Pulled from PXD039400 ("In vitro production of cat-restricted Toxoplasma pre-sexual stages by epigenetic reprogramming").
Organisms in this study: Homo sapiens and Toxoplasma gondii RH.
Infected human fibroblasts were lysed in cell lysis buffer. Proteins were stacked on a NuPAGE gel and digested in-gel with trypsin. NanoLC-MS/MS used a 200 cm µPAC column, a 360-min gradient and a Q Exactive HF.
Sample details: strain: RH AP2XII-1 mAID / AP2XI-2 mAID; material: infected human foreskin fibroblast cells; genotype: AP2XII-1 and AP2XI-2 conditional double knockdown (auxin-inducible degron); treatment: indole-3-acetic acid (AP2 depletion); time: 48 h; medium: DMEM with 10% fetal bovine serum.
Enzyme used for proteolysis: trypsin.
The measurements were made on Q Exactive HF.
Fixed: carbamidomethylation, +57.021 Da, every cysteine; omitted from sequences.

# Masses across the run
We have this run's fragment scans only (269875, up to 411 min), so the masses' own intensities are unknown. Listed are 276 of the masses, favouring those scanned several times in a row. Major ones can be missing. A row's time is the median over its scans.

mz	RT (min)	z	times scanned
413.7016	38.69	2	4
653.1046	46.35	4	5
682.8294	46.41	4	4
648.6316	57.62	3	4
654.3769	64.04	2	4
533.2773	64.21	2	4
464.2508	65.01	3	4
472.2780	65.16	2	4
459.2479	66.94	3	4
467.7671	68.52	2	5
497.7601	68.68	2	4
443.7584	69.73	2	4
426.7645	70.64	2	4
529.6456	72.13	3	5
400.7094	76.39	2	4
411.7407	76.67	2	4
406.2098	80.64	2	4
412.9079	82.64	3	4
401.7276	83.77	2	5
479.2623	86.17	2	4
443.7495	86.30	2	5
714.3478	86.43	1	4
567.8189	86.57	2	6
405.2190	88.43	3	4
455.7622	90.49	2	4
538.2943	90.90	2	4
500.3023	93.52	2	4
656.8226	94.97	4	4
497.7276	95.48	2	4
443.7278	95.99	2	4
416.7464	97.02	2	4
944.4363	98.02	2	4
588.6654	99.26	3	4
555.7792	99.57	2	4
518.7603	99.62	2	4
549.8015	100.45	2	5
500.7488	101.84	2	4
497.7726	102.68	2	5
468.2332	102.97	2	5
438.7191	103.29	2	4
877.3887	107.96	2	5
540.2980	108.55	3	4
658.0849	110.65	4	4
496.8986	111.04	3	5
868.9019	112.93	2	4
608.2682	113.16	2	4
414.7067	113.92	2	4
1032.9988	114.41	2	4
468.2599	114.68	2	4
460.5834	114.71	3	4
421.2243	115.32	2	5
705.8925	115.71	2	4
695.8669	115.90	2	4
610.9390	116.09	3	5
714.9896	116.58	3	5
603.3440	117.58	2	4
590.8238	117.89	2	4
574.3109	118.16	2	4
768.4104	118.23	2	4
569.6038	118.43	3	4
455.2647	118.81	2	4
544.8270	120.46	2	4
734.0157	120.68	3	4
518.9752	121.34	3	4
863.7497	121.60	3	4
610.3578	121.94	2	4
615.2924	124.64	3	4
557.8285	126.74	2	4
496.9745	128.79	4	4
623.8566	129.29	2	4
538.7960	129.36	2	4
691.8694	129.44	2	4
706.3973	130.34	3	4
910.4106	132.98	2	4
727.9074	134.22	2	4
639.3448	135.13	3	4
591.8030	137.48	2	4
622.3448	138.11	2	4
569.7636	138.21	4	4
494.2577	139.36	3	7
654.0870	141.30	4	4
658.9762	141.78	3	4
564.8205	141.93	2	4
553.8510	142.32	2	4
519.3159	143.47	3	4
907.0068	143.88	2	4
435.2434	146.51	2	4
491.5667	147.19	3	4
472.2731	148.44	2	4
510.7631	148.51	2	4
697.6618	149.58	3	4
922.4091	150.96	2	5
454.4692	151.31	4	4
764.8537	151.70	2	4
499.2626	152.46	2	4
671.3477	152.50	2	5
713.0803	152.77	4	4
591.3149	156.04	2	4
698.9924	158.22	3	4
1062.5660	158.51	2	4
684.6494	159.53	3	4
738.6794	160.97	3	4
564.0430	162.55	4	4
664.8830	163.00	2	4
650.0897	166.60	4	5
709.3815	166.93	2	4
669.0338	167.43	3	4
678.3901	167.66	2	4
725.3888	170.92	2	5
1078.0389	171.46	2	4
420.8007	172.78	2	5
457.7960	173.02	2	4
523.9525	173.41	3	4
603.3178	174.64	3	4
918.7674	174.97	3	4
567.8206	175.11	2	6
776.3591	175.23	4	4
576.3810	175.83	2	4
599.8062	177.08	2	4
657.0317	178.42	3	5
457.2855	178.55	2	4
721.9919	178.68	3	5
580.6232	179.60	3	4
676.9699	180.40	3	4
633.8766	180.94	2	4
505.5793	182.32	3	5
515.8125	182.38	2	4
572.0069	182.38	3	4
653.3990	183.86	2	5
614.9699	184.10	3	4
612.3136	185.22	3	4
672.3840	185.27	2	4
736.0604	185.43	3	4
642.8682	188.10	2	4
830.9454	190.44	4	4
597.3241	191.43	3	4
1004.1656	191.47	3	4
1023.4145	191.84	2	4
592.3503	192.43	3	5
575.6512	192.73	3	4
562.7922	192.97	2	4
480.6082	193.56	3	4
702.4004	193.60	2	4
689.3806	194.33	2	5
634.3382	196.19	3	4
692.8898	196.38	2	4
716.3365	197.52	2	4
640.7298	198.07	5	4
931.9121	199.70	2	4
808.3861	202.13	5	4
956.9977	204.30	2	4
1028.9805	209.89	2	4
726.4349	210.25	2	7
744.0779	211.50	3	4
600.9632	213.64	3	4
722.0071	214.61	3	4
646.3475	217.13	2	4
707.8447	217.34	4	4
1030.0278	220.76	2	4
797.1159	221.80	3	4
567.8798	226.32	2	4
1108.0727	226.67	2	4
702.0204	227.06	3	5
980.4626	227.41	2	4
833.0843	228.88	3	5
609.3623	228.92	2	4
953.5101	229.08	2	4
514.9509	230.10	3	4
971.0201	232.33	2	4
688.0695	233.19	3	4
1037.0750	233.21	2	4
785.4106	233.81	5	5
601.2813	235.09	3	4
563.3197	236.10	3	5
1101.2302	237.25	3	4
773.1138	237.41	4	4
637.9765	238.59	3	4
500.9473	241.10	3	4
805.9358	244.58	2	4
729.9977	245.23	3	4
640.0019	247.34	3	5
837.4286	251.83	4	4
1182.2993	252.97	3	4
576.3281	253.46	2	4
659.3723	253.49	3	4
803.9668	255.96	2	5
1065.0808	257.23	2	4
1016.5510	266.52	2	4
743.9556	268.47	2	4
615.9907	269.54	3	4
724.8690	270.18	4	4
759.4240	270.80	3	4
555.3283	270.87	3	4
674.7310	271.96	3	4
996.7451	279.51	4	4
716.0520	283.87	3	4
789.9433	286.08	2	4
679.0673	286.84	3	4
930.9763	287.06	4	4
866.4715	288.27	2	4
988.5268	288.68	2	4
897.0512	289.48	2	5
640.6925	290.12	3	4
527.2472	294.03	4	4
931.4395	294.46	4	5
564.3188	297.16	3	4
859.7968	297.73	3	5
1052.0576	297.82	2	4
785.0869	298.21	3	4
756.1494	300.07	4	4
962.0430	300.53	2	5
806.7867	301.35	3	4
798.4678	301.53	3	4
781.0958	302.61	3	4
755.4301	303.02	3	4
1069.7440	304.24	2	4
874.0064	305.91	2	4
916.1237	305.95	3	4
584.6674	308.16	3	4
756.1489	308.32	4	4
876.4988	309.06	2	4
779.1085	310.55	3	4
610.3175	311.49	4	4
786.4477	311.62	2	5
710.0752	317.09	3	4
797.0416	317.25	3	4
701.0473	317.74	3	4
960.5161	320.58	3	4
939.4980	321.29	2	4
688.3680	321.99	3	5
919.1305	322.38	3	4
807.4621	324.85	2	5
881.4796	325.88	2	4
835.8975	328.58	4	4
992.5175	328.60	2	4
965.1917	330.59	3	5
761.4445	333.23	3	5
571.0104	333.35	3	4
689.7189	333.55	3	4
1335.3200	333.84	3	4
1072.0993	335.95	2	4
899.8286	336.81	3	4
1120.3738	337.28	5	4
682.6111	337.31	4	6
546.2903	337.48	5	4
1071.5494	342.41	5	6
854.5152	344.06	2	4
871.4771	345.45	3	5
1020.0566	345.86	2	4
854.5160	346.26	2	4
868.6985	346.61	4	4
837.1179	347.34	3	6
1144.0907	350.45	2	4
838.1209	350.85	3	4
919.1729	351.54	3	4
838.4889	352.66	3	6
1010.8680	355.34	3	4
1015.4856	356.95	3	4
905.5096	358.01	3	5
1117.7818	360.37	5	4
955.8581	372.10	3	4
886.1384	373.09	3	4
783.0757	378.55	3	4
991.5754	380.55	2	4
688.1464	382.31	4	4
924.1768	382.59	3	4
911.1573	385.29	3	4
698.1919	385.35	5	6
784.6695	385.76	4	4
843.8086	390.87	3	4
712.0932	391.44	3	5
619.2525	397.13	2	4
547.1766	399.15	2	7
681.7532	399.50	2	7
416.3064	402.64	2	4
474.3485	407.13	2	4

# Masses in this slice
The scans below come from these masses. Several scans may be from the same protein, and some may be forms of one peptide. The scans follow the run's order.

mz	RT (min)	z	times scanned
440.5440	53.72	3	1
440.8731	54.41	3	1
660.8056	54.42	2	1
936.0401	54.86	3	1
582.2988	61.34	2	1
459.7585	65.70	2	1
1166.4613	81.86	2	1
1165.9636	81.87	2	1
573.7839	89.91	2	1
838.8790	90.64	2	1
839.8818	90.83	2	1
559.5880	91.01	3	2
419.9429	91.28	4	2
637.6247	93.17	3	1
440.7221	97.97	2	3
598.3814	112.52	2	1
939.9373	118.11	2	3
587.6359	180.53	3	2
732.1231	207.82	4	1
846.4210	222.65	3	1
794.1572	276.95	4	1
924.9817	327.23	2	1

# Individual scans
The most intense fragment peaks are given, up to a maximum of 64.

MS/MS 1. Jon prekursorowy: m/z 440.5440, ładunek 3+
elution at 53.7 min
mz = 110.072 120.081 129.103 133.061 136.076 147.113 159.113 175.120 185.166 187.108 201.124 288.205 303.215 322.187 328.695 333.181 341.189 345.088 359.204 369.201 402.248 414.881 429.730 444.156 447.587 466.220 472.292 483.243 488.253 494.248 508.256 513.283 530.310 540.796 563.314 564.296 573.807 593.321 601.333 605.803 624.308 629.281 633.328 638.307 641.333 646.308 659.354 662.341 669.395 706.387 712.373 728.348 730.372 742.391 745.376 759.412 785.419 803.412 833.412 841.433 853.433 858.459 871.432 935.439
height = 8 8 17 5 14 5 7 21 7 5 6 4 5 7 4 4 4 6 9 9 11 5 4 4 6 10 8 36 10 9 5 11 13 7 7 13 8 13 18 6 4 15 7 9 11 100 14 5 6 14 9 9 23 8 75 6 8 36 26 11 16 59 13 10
Sequences that fit: {"DCSVLVYNGHR": "99%"}
Fragment matches: y5+ (646.308), y6+ (745.376), y7+ (858.459), y4+ (483.243), y1+ (175.120), y5-NH3+ (629.281), immonium Y (136.076), y7-NH3+ (841.433), y4-NH3+ (466.220), y3+ (369.201), y6-NH3+ (728.348), immonium H (110.072), internal-SV-CO (159.113), b3-H2O+ (345.088), internal-SV (187.108), b4-H2O+ (444.156), y7++ (429.730)

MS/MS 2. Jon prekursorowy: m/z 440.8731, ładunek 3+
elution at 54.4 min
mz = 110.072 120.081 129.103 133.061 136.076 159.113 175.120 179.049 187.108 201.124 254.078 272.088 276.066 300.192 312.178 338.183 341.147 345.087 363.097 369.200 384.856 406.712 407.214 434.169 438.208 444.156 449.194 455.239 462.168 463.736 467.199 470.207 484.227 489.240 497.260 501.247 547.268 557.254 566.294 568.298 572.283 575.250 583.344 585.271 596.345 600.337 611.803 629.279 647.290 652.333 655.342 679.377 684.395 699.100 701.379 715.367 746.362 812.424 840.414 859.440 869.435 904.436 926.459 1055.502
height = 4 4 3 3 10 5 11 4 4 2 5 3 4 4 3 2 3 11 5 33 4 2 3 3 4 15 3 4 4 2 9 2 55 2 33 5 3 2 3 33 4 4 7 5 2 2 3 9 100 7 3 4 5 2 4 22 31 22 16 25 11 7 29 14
Against scan 1, the neutral mass is about 0.99 Da heavier. Shared peaks include that scan's y1+ and y3+. Shifted by that mass: that scan's y4+ to 484.227, y5+ to 647.290, y6+ to 746.362, y7+ to 859.440.
Sequences that fit: {"DCSVLVYN[+0.9840]GHR": "99%"}
Fragment matches: y5+ (647.290), y4+ (484.227), y3+ (369.200), y6+ (746.362), y7+ (859.440), b4-H2O+ (444.156), b3-H2O+ (345.087), y1+ (175.120), immonium Y (136.076), y4-NH3+ (467.199), internal-SV-CO (159.113), b3+ (363.097), b5+ (575.250), immonium H (110.072), b4+ (462.168), internal-SVL (300.192), b2+ (276.066), internal-SV (187.108), y2+ (312.178), a4+ (434.169)

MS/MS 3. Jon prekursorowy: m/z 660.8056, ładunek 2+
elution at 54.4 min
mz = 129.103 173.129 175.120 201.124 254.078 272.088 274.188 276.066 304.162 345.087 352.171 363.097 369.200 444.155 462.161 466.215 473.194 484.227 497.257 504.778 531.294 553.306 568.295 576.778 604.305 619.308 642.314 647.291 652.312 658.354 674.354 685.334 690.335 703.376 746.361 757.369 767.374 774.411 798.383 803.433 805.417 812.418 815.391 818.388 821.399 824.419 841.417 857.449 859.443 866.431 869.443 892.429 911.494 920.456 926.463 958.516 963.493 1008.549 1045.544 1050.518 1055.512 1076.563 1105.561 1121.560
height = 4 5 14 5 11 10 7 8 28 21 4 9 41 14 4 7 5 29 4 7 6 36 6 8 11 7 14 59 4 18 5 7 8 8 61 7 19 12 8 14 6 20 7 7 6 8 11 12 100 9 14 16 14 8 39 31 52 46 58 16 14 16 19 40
The same neutral mass as scan 2, in a different charge state and at about the same time. Shared peaks include that scan's b3+, b4+, y1+, y3+, y4+, y5+, y6+ and y7+.
Sequences that fit: {"DCSVLVYN[+0.9840]GHR": "99%"}
Fragment matches: y7+ (859.443), y6+ (746.361), y5+ (647.291), y9+ (1045.544), y3+ (369.200), y8+ (958.516), y4+ (484.227), b3-H2O+ (345.087), y1+ (175.120), b4-H2O+ (444.155), b3+ (363.097), b2+ (276.066), y4-H2O+ (466.215), b4+ (462.161), y3-NH3+ (352.171)

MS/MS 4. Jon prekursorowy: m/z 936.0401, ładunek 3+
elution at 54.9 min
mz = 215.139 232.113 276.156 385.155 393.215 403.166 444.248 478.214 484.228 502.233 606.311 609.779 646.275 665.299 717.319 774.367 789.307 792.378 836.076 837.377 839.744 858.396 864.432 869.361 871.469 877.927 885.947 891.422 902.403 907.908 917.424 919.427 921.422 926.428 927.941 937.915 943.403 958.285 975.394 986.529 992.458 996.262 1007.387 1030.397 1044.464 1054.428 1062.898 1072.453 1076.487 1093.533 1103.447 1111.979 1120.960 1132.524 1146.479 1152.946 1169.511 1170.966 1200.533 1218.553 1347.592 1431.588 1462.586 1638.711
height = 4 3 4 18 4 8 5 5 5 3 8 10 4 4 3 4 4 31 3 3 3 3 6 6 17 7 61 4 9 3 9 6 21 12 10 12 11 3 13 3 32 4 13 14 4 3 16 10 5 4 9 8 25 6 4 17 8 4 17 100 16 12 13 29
Sequences that fit: {"ELCVYQM[+15.9949]ECDDEPEAEGEKSDEK": "99%"}
Fragment matches: y11+ (1218.553), y9+ (992.458), y7+ (792.378), y8+ (921.422), b3-H2O+ (385.155), y19++ (1152.946), y11-H2O+ (1200.533), y18-NH3++ (1062.898), y12+ (1347.592), y17++ (1007.387), y11++ (609.779), b3+ (403.166), y5+ (606.311), y4+ (478.214), b4-H2O+ (484.228), y7-H2O+ (774.367), y2+ (276.156), a2+ (215.139), b5+ (665.299), b4+ (502.233)

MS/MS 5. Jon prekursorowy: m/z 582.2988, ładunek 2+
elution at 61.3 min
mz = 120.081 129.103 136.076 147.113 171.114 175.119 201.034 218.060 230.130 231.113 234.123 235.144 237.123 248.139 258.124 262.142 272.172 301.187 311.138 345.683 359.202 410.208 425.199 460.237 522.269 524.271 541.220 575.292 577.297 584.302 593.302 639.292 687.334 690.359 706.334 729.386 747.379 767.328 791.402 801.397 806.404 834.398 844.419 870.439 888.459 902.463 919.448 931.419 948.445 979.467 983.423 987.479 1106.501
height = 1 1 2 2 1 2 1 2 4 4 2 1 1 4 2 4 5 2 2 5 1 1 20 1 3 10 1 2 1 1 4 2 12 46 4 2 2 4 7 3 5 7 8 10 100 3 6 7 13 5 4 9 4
Sequences that fit: {"QFPTPAYSPR": "99%"}
Fragment matches: y8+ (888.459), y6+ (690.359), y7+ (791.402), y6++ (345.683), y2+ (272.172), a2+ (248.139), y5+ (593.302), y4+ (522.269), y5-H2O+ (575.292), b2-H2O+ (258.124), immonium Y (136.076), y1+ (175.119), immonium F (120.081), y3+ (359.202)

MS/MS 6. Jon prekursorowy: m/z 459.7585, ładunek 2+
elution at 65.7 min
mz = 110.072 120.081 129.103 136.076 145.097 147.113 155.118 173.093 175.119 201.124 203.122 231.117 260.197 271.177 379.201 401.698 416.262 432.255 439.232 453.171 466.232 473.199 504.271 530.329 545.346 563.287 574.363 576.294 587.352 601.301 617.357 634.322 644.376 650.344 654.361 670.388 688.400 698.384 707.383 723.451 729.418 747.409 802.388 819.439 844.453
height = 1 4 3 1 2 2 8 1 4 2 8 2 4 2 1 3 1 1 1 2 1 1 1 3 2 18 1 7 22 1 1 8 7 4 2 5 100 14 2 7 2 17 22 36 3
Sequences that fit: {"VMTGELLR": "99%"}
Fragment matches: y6+ (688.400), y7+ (819.439), y5+ (587.352), a2+ (203.122), y6-H2O+ (670.388), y1+ (175.119), y4+ (530.329), b2+ (231.117), y2-NH3+ (271.177)

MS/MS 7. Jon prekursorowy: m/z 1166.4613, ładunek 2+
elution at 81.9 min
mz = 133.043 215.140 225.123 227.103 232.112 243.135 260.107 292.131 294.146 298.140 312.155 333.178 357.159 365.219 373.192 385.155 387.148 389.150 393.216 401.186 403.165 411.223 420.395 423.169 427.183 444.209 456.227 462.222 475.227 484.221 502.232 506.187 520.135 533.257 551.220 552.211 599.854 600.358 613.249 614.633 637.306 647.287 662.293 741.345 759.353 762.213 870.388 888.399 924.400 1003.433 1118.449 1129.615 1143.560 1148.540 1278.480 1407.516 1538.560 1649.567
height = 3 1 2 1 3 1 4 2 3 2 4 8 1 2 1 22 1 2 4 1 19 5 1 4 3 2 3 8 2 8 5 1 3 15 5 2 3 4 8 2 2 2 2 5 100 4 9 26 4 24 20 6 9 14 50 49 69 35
Sequences that fit: {"ELCVYQMECDDEPEAEGEK picked at isotope +1": "99%"}
Fragment matches: y7+ (759.353), y13+ (1538.560), y11+ (1278.480), y12+ (1407.516), y8+ (888.399), y9+ (1003.433), b3-H2O+ (385.155), y10+ (1118.449), b3+ (403.165), y5+ (533.257), y8-H2O+ (870.388), b4-H2O+ (484.221), internal-PEAEGE (613.249), y3+ (333.178), y4+ (462.222), y7-H2O+ (741.345), y10-NH3++ (551.220), b4+ (502.232), internal-CV (260.107), b7+ (924.400), internal-CVY (423.169), internal-EPEA (427.183), internal-ECDD (520.135), internal-CV-CO (232.112), immonium C(cam) (133.043), internal-YQME (552.211), b5-H2O+ (647.287), internal-YQ (292.131), y6+ (662.293), y4-H2O+ (444.209), b2-H2O+ (225.123), internal-QME (389.150), internal-PEA (298.140), b2+ (243.135), a2+ (215.140), internal-EP (227.103), internal-LCV (373.192)

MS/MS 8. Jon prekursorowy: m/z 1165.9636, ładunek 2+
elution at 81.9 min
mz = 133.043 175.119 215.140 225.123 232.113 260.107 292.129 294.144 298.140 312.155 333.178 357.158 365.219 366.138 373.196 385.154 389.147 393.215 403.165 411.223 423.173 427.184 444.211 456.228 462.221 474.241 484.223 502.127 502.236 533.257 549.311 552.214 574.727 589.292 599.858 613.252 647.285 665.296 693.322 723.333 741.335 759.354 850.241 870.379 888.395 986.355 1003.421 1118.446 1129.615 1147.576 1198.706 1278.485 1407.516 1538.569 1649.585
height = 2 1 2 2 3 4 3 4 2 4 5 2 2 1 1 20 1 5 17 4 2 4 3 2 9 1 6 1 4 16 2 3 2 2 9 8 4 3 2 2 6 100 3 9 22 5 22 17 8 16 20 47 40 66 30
Against scan 4, this peptide measures about 475.19 Da lighter. Shared peaks include scan 4's b3+, b4+ and b5+.
Sequences that fit: {"ELCVYQMECDDEPEAEGEK": "99%"}
Fragment matches: y7+ (759.354), y13+ (1538.569), y11+ (1278.485), y12+ (1407.516), y14-NH3+ (1649.585), y8+ (888.395), y9+ (1003.421), b3-H2O+ (385.154), b3+ (403.165), y10+ (1118.446), y5+ (533.257), y4+ (462.221), y8-H2O+ (870.379), b4-H2O+ (484.223), y7-H2O+ (741.335), y3+ (333.178), b4+ (502.236), b5-H2O+ (647.285), internal-EPEA (427.184), internal-CV (260.107), b5+ (665.296), internal-YQME (552.214), internal-CV-CO (232.113), y4-H2O+ (444.211), internal-YQ (292.129), internal-CVY (423.173), immonium C(cam) (133.043), a2+ (215.140), internal-PEA (298.140), b2-H2O+ (225.123), a4+ (474.241), internal-QME (389.147)

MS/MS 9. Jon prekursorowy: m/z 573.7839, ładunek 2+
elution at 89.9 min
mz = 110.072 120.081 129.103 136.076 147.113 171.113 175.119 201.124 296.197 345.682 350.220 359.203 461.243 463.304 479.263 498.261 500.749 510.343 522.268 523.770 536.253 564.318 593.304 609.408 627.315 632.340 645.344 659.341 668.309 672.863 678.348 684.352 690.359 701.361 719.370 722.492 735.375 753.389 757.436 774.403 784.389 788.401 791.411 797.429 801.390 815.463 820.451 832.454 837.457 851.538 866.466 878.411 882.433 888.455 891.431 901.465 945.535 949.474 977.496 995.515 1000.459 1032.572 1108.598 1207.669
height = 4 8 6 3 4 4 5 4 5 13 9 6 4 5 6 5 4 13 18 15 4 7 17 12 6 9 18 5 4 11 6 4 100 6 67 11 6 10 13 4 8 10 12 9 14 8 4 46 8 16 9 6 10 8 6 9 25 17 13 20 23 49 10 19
Against scan 5, this peptide measures about 17.03 Da lighter. Recurring here: scan 5's y1+, y3+, y4+, y5+, y6+, y6++, y7+ and y8+.
Sequences that fit: {"[-17.0265]-QFPTPAYSPR": "99%"}
Fragment matches: y6+ (690.359), y4+ (522.268), y5+ (593.304), y6++ (345.682), y7+ (791.411), y8+ (888.455), immonium F (120.081), y3+ (359.203), y1+ (175.119), b5-H2O+ (536.253), immonium Y (136.076)
Probable second peptide in the scan: LKEHASSLELVHIIK [z=3] - y1+ (147.113), y4+ (510.343), y5+ (609.408), y6+ (722.492), b7+ (753.389), y7+ (851.538), b9+ (995.515), b10+ (1108.598), b11+ (1207.669)

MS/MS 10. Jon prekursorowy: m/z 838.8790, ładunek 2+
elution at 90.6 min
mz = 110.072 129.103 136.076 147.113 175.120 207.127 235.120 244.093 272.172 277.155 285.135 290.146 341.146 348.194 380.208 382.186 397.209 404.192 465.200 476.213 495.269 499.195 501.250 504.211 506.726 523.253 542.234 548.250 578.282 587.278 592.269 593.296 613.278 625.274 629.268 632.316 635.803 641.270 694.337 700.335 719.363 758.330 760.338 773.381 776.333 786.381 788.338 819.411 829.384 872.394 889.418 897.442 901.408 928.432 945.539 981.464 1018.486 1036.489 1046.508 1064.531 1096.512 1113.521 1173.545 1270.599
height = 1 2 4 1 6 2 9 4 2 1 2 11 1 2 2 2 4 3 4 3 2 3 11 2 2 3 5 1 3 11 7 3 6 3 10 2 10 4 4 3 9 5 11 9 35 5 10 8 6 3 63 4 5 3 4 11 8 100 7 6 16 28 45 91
Sequences that fit: {"GGEYPHFLFSHDDR": "99%"}
Fragment matches: y8+ (1036.489), y10+ (1270.599), y7+ (889.418), y9+ (1173.545), y6+ (776.333), y9++ (587.278), a7+ (760.338), y2+ (290.146), b7+ (788.338), y5+ (629.268), y10++ (635.803), internal-PH (235.120), a6+ (613.278), y1+ (175.120), y6-H2O+ (758.330), y4+ (542.234), b3+ (244.093), immonium Y (136.076), b6+ (641.270), y7-NH3+ (872.394), a5+ (476.213), internal-HF (285.135), internal-LFS (348.194), internal-PH-CO (207.127), b5+ (504.211), internal-PHF (382.186), immonium H (110.072)

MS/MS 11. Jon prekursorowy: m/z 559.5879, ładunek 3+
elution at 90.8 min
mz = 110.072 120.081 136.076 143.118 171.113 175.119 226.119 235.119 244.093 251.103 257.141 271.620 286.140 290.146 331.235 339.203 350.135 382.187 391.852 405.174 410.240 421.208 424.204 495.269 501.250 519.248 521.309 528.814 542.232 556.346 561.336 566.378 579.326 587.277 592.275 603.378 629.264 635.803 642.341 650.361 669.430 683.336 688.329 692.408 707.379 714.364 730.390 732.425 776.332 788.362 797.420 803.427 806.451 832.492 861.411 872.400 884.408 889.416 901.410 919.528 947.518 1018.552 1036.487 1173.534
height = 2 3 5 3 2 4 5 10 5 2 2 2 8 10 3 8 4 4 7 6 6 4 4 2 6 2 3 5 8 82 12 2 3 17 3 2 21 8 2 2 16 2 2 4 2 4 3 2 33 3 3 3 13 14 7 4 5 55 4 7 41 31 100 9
The same neutral mass as scan 10, at another charge and at about the same time. Shared peaks include scan 10's y4+, y5+, y6+, y7+, y8+, y9+, y9++ and y10++.
Sequences that fit: {"GGEYPHFLFSHDDR": "99%"}
Fragment matches: y8+ (1036.487), y7+ (889.416), y6+ (776.332), y5+ (629.264), y9++ (587.277), y2+ (290.146), internal-PH (235.119), y9+ (1173.534), y10++ (635.803), y4+ (542.232), y3+ (405.174), immonium Y (136.076), b3+ (244.093), y1+ (175.119), internal-PHF (382.187), internal-GEY (350.135), immonium F (120.081), y4++ (271.620), internal-PHFL (495.269), immonium H (110.072), internal-PHFLF (642.341)

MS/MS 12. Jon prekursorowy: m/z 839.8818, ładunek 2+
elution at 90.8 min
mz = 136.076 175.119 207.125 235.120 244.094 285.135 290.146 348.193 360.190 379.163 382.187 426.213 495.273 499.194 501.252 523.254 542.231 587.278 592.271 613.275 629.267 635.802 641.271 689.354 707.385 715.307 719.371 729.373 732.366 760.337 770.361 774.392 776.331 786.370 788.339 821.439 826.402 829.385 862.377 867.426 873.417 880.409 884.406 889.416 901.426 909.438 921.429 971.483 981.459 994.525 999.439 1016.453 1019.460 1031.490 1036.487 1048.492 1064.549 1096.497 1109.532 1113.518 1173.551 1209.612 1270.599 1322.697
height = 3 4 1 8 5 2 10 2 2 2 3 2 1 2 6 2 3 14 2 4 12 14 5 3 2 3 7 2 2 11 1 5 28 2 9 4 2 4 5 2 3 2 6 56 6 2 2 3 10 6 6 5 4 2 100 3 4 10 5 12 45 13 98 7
Sequences that fit: {"GGEYPHFLFSHDDR picked at isotope +2": "99%"}
Fragment matches: y8+ (1036.487), y10+ (1270.599), y7+ (889.416), y9+ (1173.551), y6+ (776.331), y10++ (635.802), y9++ (587.278), y5+ (629.267), y2+ (290.146), b7+ (788.339), internal-PH (235.120), b8+ (901.426), b3+ (244.094), b6+ (641.271), a6+ (613.275), y1+ (175.119), y8-NH3+ (1019.460), immonium Y (136.076), y4+ (542.231), b9+ (1048.492), internal-PHF (382.187), internal-PHFLFS (729.373), internal-HF (285.135), internal-LFS (348.193), internal-PH-CO (207.125), internal-PHFL (495.273)

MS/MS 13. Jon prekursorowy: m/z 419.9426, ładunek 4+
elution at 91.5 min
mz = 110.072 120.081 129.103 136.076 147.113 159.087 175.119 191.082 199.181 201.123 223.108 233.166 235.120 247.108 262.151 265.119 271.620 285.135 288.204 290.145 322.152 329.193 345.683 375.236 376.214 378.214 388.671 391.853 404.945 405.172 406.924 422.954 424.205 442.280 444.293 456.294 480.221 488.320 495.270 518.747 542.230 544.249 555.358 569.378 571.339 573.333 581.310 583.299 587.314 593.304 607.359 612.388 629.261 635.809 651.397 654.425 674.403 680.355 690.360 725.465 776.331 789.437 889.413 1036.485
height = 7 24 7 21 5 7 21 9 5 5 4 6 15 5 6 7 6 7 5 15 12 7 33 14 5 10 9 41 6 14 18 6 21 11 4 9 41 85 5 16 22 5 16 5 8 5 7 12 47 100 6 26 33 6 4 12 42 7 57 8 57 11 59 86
Same neutral mass as scan 11, at another charge. The peaks in common include scan 11's y3+, y4+, y4++, y5+, y6+, y7+, y8+ and y10++.
Sequences that fit: {"GGEYPHFLFSHDDR": "99%"}
Fragment matches: y8+ (1036.485), y7+ (889.413), y6+ (776.331), y9+++ (391.853), y5+ (629.261), immonium F (120.081), y4+ (542.230), y1+ (175.119), immonium Y (136.076), y10+++ (424.205), y8++ (518.747), y2+ (290.145), y3+ (405.172), y6++ (388.671), immonium H (110.072), y4++ (271.620), y10++ (635.809), internal-PHFL (495.270)

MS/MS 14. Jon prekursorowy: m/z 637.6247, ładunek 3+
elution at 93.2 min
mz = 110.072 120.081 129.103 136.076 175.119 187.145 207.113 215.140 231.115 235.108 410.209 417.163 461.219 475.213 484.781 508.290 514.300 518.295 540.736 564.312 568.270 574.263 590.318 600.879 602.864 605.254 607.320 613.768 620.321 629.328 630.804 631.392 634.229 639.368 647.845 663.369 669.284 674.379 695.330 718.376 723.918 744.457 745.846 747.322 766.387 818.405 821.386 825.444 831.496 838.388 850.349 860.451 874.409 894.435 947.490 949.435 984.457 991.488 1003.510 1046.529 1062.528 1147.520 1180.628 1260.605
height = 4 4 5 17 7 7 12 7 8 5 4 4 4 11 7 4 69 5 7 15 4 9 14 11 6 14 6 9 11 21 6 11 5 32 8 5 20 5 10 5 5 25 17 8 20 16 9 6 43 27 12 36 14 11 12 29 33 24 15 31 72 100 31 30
Sequences that fit: {"YAGETEIYW[+31.9898]HDPIER": "90%"}
Fragment matches: y8+ (1147.520), y4+ (514.300), y7+ (984.457), y9+ (1260.605), y5+ (629.328), y6+ (766.387), immonium Y (136.076), y11++ (745.846), y14++ (874.409), a2+ (207.113), y10++ (695.330), y8++ (574.263), y1+ (175.119), y9++ (630.804), internal-YW[+31.9898]HD (634.229), b2+ (235.108), immonium H (110.072), internal-GETE (417.163)

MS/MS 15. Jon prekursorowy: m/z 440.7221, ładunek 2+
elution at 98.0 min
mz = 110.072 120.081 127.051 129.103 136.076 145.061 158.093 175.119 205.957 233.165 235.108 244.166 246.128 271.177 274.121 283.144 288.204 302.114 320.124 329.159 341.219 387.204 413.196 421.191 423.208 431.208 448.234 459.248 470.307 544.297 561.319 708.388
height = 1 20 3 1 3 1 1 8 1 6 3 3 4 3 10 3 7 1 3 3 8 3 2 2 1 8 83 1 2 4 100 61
Sequences that fit: {"GDFLCLR": "99%"}
Fragment matches: y4+ (561.319), y3+ (448.234), y5+ (708.388), immonium F (120.081), internal-LC (274.121), y1+ (175.119), y3-NH3+ (431.208), y2+ (288.204), y4-NH3+ (544.297), internal-LC-CO (246.128), y2-NH3+ (271.177), internal-LCL (387.204), b3+ (320.124), internal-FLC (421.191), y1-NH3+ (158.093), b3-H2O+ (302.114), a2+ (145.061)

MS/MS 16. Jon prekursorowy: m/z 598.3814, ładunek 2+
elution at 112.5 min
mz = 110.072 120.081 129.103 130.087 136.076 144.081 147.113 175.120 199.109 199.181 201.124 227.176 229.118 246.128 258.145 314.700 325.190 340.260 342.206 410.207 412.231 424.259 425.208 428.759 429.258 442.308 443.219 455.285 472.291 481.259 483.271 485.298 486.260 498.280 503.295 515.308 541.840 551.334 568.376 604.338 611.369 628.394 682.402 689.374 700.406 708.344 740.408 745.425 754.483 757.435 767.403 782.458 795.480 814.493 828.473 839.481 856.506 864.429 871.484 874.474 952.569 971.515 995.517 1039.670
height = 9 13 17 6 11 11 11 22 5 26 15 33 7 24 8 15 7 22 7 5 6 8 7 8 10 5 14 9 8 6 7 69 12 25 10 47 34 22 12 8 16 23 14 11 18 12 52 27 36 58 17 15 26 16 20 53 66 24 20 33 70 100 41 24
Sequences that fit: {"LLLVEIPSRR": "99%"}
Fragment matches: y8-NH3+ (952.569), y8++ (485.298), y7+ (856.506), y6+ (757.435), y7-NH3+ (839.481), y6-NH3+ (740.408), y4+ (515.308), y9++ (541.840), b2+ (227.176), a2+ (199.181), y4-NH3+ (498.280), y5+ (628.394), y1+ (175.120), b3+ (340.260), y5-NH3+ (611.369), y5++ (314.700), internal-VE-CO (201.124), b5+ (568.376), y7++ (428.759), internal-VE (229.118), internal-LVE (342.206)

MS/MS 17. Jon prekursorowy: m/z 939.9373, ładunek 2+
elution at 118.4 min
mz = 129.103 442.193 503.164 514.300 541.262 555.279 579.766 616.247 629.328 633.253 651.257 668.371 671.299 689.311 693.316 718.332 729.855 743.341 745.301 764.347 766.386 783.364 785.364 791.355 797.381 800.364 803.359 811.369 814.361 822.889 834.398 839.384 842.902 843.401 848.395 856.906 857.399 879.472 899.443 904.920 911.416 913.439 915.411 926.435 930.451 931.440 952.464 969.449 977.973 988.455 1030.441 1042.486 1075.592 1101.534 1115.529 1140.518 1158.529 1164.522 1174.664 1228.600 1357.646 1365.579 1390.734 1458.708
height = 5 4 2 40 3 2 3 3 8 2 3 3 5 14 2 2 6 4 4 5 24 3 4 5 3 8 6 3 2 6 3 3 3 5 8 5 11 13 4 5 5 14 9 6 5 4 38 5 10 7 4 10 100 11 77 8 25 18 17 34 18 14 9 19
Relative to scan 14, the neutral mass is about 31.99 Da lighter. Shared peaks include that scan's y4+, y5+ and y6+. Shifted by that mass, divided by the ion's charge: scan 14's y7+ to 952.464, y8+ to 1115.529, y11++ to 729.855.
Sequences that fit: {"YAGETEIYWHDPIER": "99%"}
Fragment matches: y8+ (1115.529), y4+ (514.300), y7+ (952.464), y6+ (766.386), y11+ (1458.708), y10+ (1357.646), b11+ (1365.579), y5+ (629.328), y13++ (822.889), y11++ (729.855), b7+ (764.347), y12-H2O++ (785.364), b6+ (651.257), b6-H2O+ (633.253)

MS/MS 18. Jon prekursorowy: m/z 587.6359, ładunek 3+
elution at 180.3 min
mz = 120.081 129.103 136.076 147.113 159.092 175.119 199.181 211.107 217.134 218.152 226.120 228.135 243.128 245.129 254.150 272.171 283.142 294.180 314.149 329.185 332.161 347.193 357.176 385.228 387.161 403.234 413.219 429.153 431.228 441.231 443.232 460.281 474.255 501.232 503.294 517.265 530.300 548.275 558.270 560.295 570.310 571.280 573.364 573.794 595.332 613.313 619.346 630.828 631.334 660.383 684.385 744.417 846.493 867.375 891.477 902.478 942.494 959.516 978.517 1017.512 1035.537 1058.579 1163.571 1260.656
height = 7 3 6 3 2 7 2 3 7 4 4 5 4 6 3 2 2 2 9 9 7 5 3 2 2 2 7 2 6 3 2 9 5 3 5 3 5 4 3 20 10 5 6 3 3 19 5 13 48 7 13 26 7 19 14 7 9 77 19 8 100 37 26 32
Sequences that fit: {"VQWSPQGSFLATFHR": "99%"}
Fragment matches: y9+ (1035.537), y5+ (631.334), y11+ (1260.656), y6+ (744.417), y4+ (560.295), y8+ (978.517), y7+ (891.477), y11++ (630.828), y1+ (175.119), immonium F (120.081), b2+ (228.135), internal-PQ (226.120), y10-NH3++ (573.794), b2-NH3+ (211.107), internal-PQG (283.142), immonium W (159.092)

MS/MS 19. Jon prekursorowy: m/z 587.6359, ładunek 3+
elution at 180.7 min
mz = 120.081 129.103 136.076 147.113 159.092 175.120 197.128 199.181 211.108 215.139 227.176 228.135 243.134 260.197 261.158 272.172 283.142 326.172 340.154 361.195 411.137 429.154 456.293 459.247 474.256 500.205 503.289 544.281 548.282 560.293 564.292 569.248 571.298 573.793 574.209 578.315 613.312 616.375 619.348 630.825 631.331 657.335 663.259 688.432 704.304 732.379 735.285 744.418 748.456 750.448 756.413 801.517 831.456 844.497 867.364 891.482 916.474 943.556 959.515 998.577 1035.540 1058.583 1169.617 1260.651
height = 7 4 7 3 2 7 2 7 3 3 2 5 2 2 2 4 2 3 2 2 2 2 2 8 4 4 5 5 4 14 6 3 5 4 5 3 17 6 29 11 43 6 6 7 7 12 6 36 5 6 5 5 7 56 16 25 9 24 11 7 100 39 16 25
Same precursor as scan 18 and at about the same time. The peaks in common include that scan's y1+, y4+, y5+, y6+, y7+, y9+, y11+ and y11++.
Sequences that fit: {"VQWSPQGSFLATFHR": "99%"}
Fragment matches: y9+ (1035.540), y5+ (631.331), y6+ (744.418), y11+ (1260.651), y7+ (891.482), y5-H2O+ (613.312), y4+ (560.293), y11++ (630.825), y3+ (459.247), immonium F (120.081), y1+ (175.120), b2+ (228.135), y10-NH3++ (573.793), b2-NH3+ (211.108), immonium W (159.092), internal-PQG (283.142), internal-FL (261.158)

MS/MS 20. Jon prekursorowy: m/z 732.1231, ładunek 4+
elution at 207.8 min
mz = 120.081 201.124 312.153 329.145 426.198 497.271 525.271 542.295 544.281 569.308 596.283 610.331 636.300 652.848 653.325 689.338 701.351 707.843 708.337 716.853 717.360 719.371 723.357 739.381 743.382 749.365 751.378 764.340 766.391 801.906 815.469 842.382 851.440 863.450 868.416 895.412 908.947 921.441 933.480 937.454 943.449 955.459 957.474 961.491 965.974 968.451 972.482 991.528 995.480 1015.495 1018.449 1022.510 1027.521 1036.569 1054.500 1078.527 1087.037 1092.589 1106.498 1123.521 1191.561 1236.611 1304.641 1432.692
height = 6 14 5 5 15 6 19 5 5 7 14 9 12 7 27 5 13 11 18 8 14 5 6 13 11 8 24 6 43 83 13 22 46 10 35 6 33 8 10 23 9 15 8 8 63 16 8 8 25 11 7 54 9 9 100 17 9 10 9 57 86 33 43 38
Sequences that fit: {"DIPVDNVQLNDVAVQLHWEEGYSKR picked at isotope +1": "95%"}
Fragment matches: y8+ (1054.500), y9+ (1191.561), y13++ (801.906), y16++ (965.974), y17++ (1022.510), y14++ (851.440), y12++ (766.391), y10+ (1304.641), y11+ (1432.692), y7+ (868.416), y15++ (908.947), internal-PVDNVQ (653.325), internal-PVDNV (525.271), y11-NH3++ (708.337), y7-NH3++ (426.198), y11++ isotope (717.360), a2+ (201.124), y9++ (596.283), y6+ (739.381), b6-H2O+ (636.300), y11-H2O++ (707.843), y5+ (610.331), y16-NH3++ (957.474), y11++ (716.853), internal-PVD (312.153), internal-VDN (329.145)

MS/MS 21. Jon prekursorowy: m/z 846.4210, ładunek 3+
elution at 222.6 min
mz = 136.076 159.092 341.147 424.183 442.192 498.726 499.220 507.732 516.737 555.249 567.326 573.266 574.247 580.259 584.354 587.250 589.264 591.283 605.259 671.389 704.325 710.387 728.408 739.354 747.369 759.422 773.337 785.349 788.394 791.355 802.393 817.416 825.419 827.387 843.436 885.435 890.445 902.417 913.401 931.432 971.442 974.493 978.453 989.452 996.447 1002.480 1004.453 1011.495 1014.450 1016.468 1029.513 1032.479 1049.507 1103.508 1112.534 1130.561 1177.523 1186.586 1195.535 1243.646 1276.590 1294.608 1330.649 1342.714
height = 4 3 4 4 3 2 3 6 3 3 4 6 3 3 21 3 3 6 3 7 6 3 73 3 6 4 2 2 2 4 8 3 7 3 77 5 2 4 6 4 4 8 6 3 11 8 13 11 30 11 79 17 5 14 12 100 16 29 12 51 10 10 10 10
Sequences that fit: {"QIDFSPNETYVITWDGSPAQLR": "99%"}
Fragment matches: y10+ (1130.561), y9+ (1029.513), y8+ (843.436), y7+ (728.408), y11+ (1243.646), b9-H2O+ (1014.450), y5+ (584.354), b9+ (1032.479), b10-H2O+ (1177.523), y10-H2O+ (1112.534), b10+ (1195.535), y9-H2O+ (1011.495), y12+ (1342.714), b11-H2O+ (1276.590), b11+ (1294.608), y8-H2O+ (825.419), y6+ (671.389), internal-PNETYV (704.325), b5+ (591.283), b8-H2O+ (913.401), b5-H2O+ (573.266), b8+ (931.432), y5-NH3+ (567.326), internal-PNE (341.147), immonium Y (136.076), internal-PNET (442.192), y7-H2O+ (710.387), internal-PNETY (605.259), immonium W (159.092), b5-NH3+ (574.247), b7-NH3+ (785.349)

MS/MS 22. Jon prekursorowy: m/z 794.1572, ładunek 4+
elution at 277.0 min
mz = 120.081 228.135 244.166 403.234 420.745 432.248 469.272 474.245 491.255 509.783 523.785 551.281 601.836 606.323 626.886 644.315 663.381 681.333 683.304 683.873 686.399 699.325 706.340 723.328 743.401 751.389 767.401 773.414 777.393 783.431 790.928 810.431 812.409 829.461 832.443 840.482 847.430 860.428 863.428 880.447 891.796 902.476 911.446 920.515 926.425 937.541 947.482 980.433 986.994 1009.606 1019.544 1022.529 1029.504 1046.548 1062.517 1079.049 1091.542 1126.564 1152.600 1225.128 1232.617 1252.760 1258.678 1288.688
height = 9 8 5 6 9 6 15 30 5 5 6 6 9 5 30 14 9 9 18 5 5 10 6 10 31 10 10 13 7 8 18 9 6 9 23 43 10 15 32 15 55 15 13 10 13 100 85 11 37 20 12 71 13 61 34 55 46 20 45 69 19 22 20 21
Sequences that fit: {"VQWSPQGSFLATFHRPGIALWAGDQFEK": "90%"}
Fragment matches: y18++ (1022.529), y19++ (1079.049), y24+++ (891.796), y20++ (1152.600), y17++ (986.994), b15-NH3++ (863.428), b16-H2O++ (911.446), y8+ (980.433), y6+ (723.328), immonium F (120.081), b2+ (228.135), y4+ (551.281)

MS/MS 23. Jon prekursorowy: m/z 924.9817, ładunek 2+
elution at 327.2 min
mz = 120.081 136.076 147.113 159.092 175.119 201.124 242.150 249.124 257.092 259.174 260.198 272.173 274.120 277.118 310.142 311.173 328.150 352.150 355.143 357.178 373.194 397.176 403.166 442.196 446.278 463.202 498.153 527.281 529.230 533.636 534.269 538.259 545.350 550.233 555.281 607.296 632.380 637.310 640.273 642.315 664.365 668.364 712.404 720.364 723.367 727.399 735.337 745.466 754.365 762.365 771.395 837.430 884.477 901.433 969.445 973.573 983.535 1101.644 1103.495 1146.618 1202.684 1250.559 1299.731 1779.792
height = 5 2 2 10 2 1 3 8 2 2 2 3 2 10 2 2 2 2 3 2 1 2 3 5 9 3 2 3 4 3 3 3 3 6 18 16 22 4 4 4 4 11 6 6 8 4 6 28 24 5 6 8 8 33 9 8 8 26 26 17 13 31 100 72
Sequences that fit: {"FEWSPTENIISVWIK": "99%"}
Fragment matches: y11+ (1299.731), y6+ (745.466), y9+ (1101.644), y5+ (632.380), internal-PTENI (555.281), y10+ (1202.684), internal-PTENII (668.364), immonium W (159.092), b2+ (277.118), y3+ (446.278), a2+ (249.124), b4+ (550.233), internal-PTEN (442.196), immonium F (120.081), b3+ (463.202), internal-EWS (403.166), y4+ (545.350), y1+ (147.113), internal-PTE (328.150), internal-PTE-H2O (310.142), y2+ (260.198), internal-ENI (357.178)
Probable second peptide in the scan: LQSGGQQASHPFGDIFSDFFGGGFGGR [z=3] - y1+ (175.119), b2+ (242.150), y7+ (607.296), y8+ (754.365), y9+ (901.433), y11+ (1103.495), y12+ (1250.559)

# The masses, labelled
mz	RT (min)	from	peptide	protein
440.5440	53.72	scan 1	DCSVLVYNGHR	Eukaryotic translation initiation factor 3 subunit B (B9PYW7)
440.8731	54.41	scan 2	DCSVLVYN[+0.9840]GHR	Eukaryotic translation initiation factor 3 subunit B (B9PYW7)
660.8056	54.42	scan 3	DCSVLVYN[+0.9840]GHR	Eukaryotic translation initiation factor 3 subunit B (B9PYW7)
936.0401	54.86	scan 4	ELCVYQM[+15.9949]ECDDEPEAEGEKSDEK	Eukaryotic translation initiation factor 3 subunit B (B9PYW7)
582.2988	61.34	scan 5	QFPTPAYSPR	Eukaryotic translation initiation factor 3 subunit B (B9PYW7)
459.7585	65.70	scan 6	VMTGELLR	Eukaryotic translation initiation factor 3 subunit B (B9PYW7)
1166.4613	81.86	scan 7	ELCVYQMECDDEPEAEGEK picked at isotope +1	Eukaryotic translation initiation factor 3 subunit B (B9PYW7)
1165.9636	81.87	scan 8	ELCVYQMECDDEPEAEGEK	Eukaryotic translation initiation factor 3 subunit B (B9PYW7)
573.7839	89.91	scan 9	[-17.0265]-QFPTPAYSPR	Eukaryotic translation initiation factor 3 subunit B (B9PYW7)
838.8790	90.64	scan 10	GGEYPHFLFSHDDR	Eukaryotic translation initiation factor 3 subunit B (B9PYW7)
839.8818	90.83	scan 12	GGEYPHFLFSHDDR picked at isotope +2	Eukaryotic translation initiation factor 3 subunit B (B9PYW7)
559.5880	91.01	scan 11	GGEYPHFLFSHDDR	Eukaryotic translation initiation factor 3 subunit B (B9PYW7)
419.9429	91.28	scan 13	GGEYPHFLFSHDDR	Eukaryotic translation initiation factor 3 subunit B (B9PYW7)
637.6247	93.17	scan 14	YAGETEIYW[+31.9898]HDPIER	Eukaryotic translation initiation factor 3 subunit B (B9PYW7)
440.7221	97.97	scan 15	GDFLCLR	Eukaryotic translation initiation factor 3 subunit B (B9PYW7)
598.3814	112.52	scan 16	LLLVEIPSRR	Eukaryotic translation initiation factor 3 subunit B (B9PYW7)
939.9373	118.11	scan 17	YAGETEIYWHDPIER	Eukaryotic translation initiation factor 3 subunit B (B9PYW7)
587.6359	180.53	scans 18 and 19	VQWSPQGSFLATFHR	Eukaryotic translation initiation factor 3 subunit B (B9PYW7)
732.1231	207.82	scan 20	DIPVDNVQLNDVAVQLHWEEGYSKR picked at isotope +1	Eukaryotic translation initiation factor 3 subunit B (B9PYW7)
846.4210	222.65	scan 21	QIDFSPNETYVITWDGSPAQLR	Eukaryotic translation initiation factor 3 subunit B (B9PYW7)
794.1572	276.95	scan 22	VQWSPQGSFLATFHRPGIALWAGDQFEK	Eukaryotic translation initiation factor 3 subunit B (B9PYW7)
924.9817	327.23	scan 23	FEWSPTENIISVWIK	Eukaryotic translation initiation factor 3 subunit B (B9PYW7)

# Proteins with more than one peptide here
- Scans 1, 2, 3, 4, 5, 6, 7, 8, 9, 10, 11, 12, 13, 14, 15, 16, 17, 18, 19, 20, 21, 22 and 23: 14 peptides of Eukaryotic translation initiation factor 3 subunit B (BN1205_053270, B9PYW7, Toxoplasma gondii). These scans cover residues 194-219, 233-260, 271-292, 302-333, 342-364, 393-407, 416-425, 446-452 and 479-503 of its 756 residues.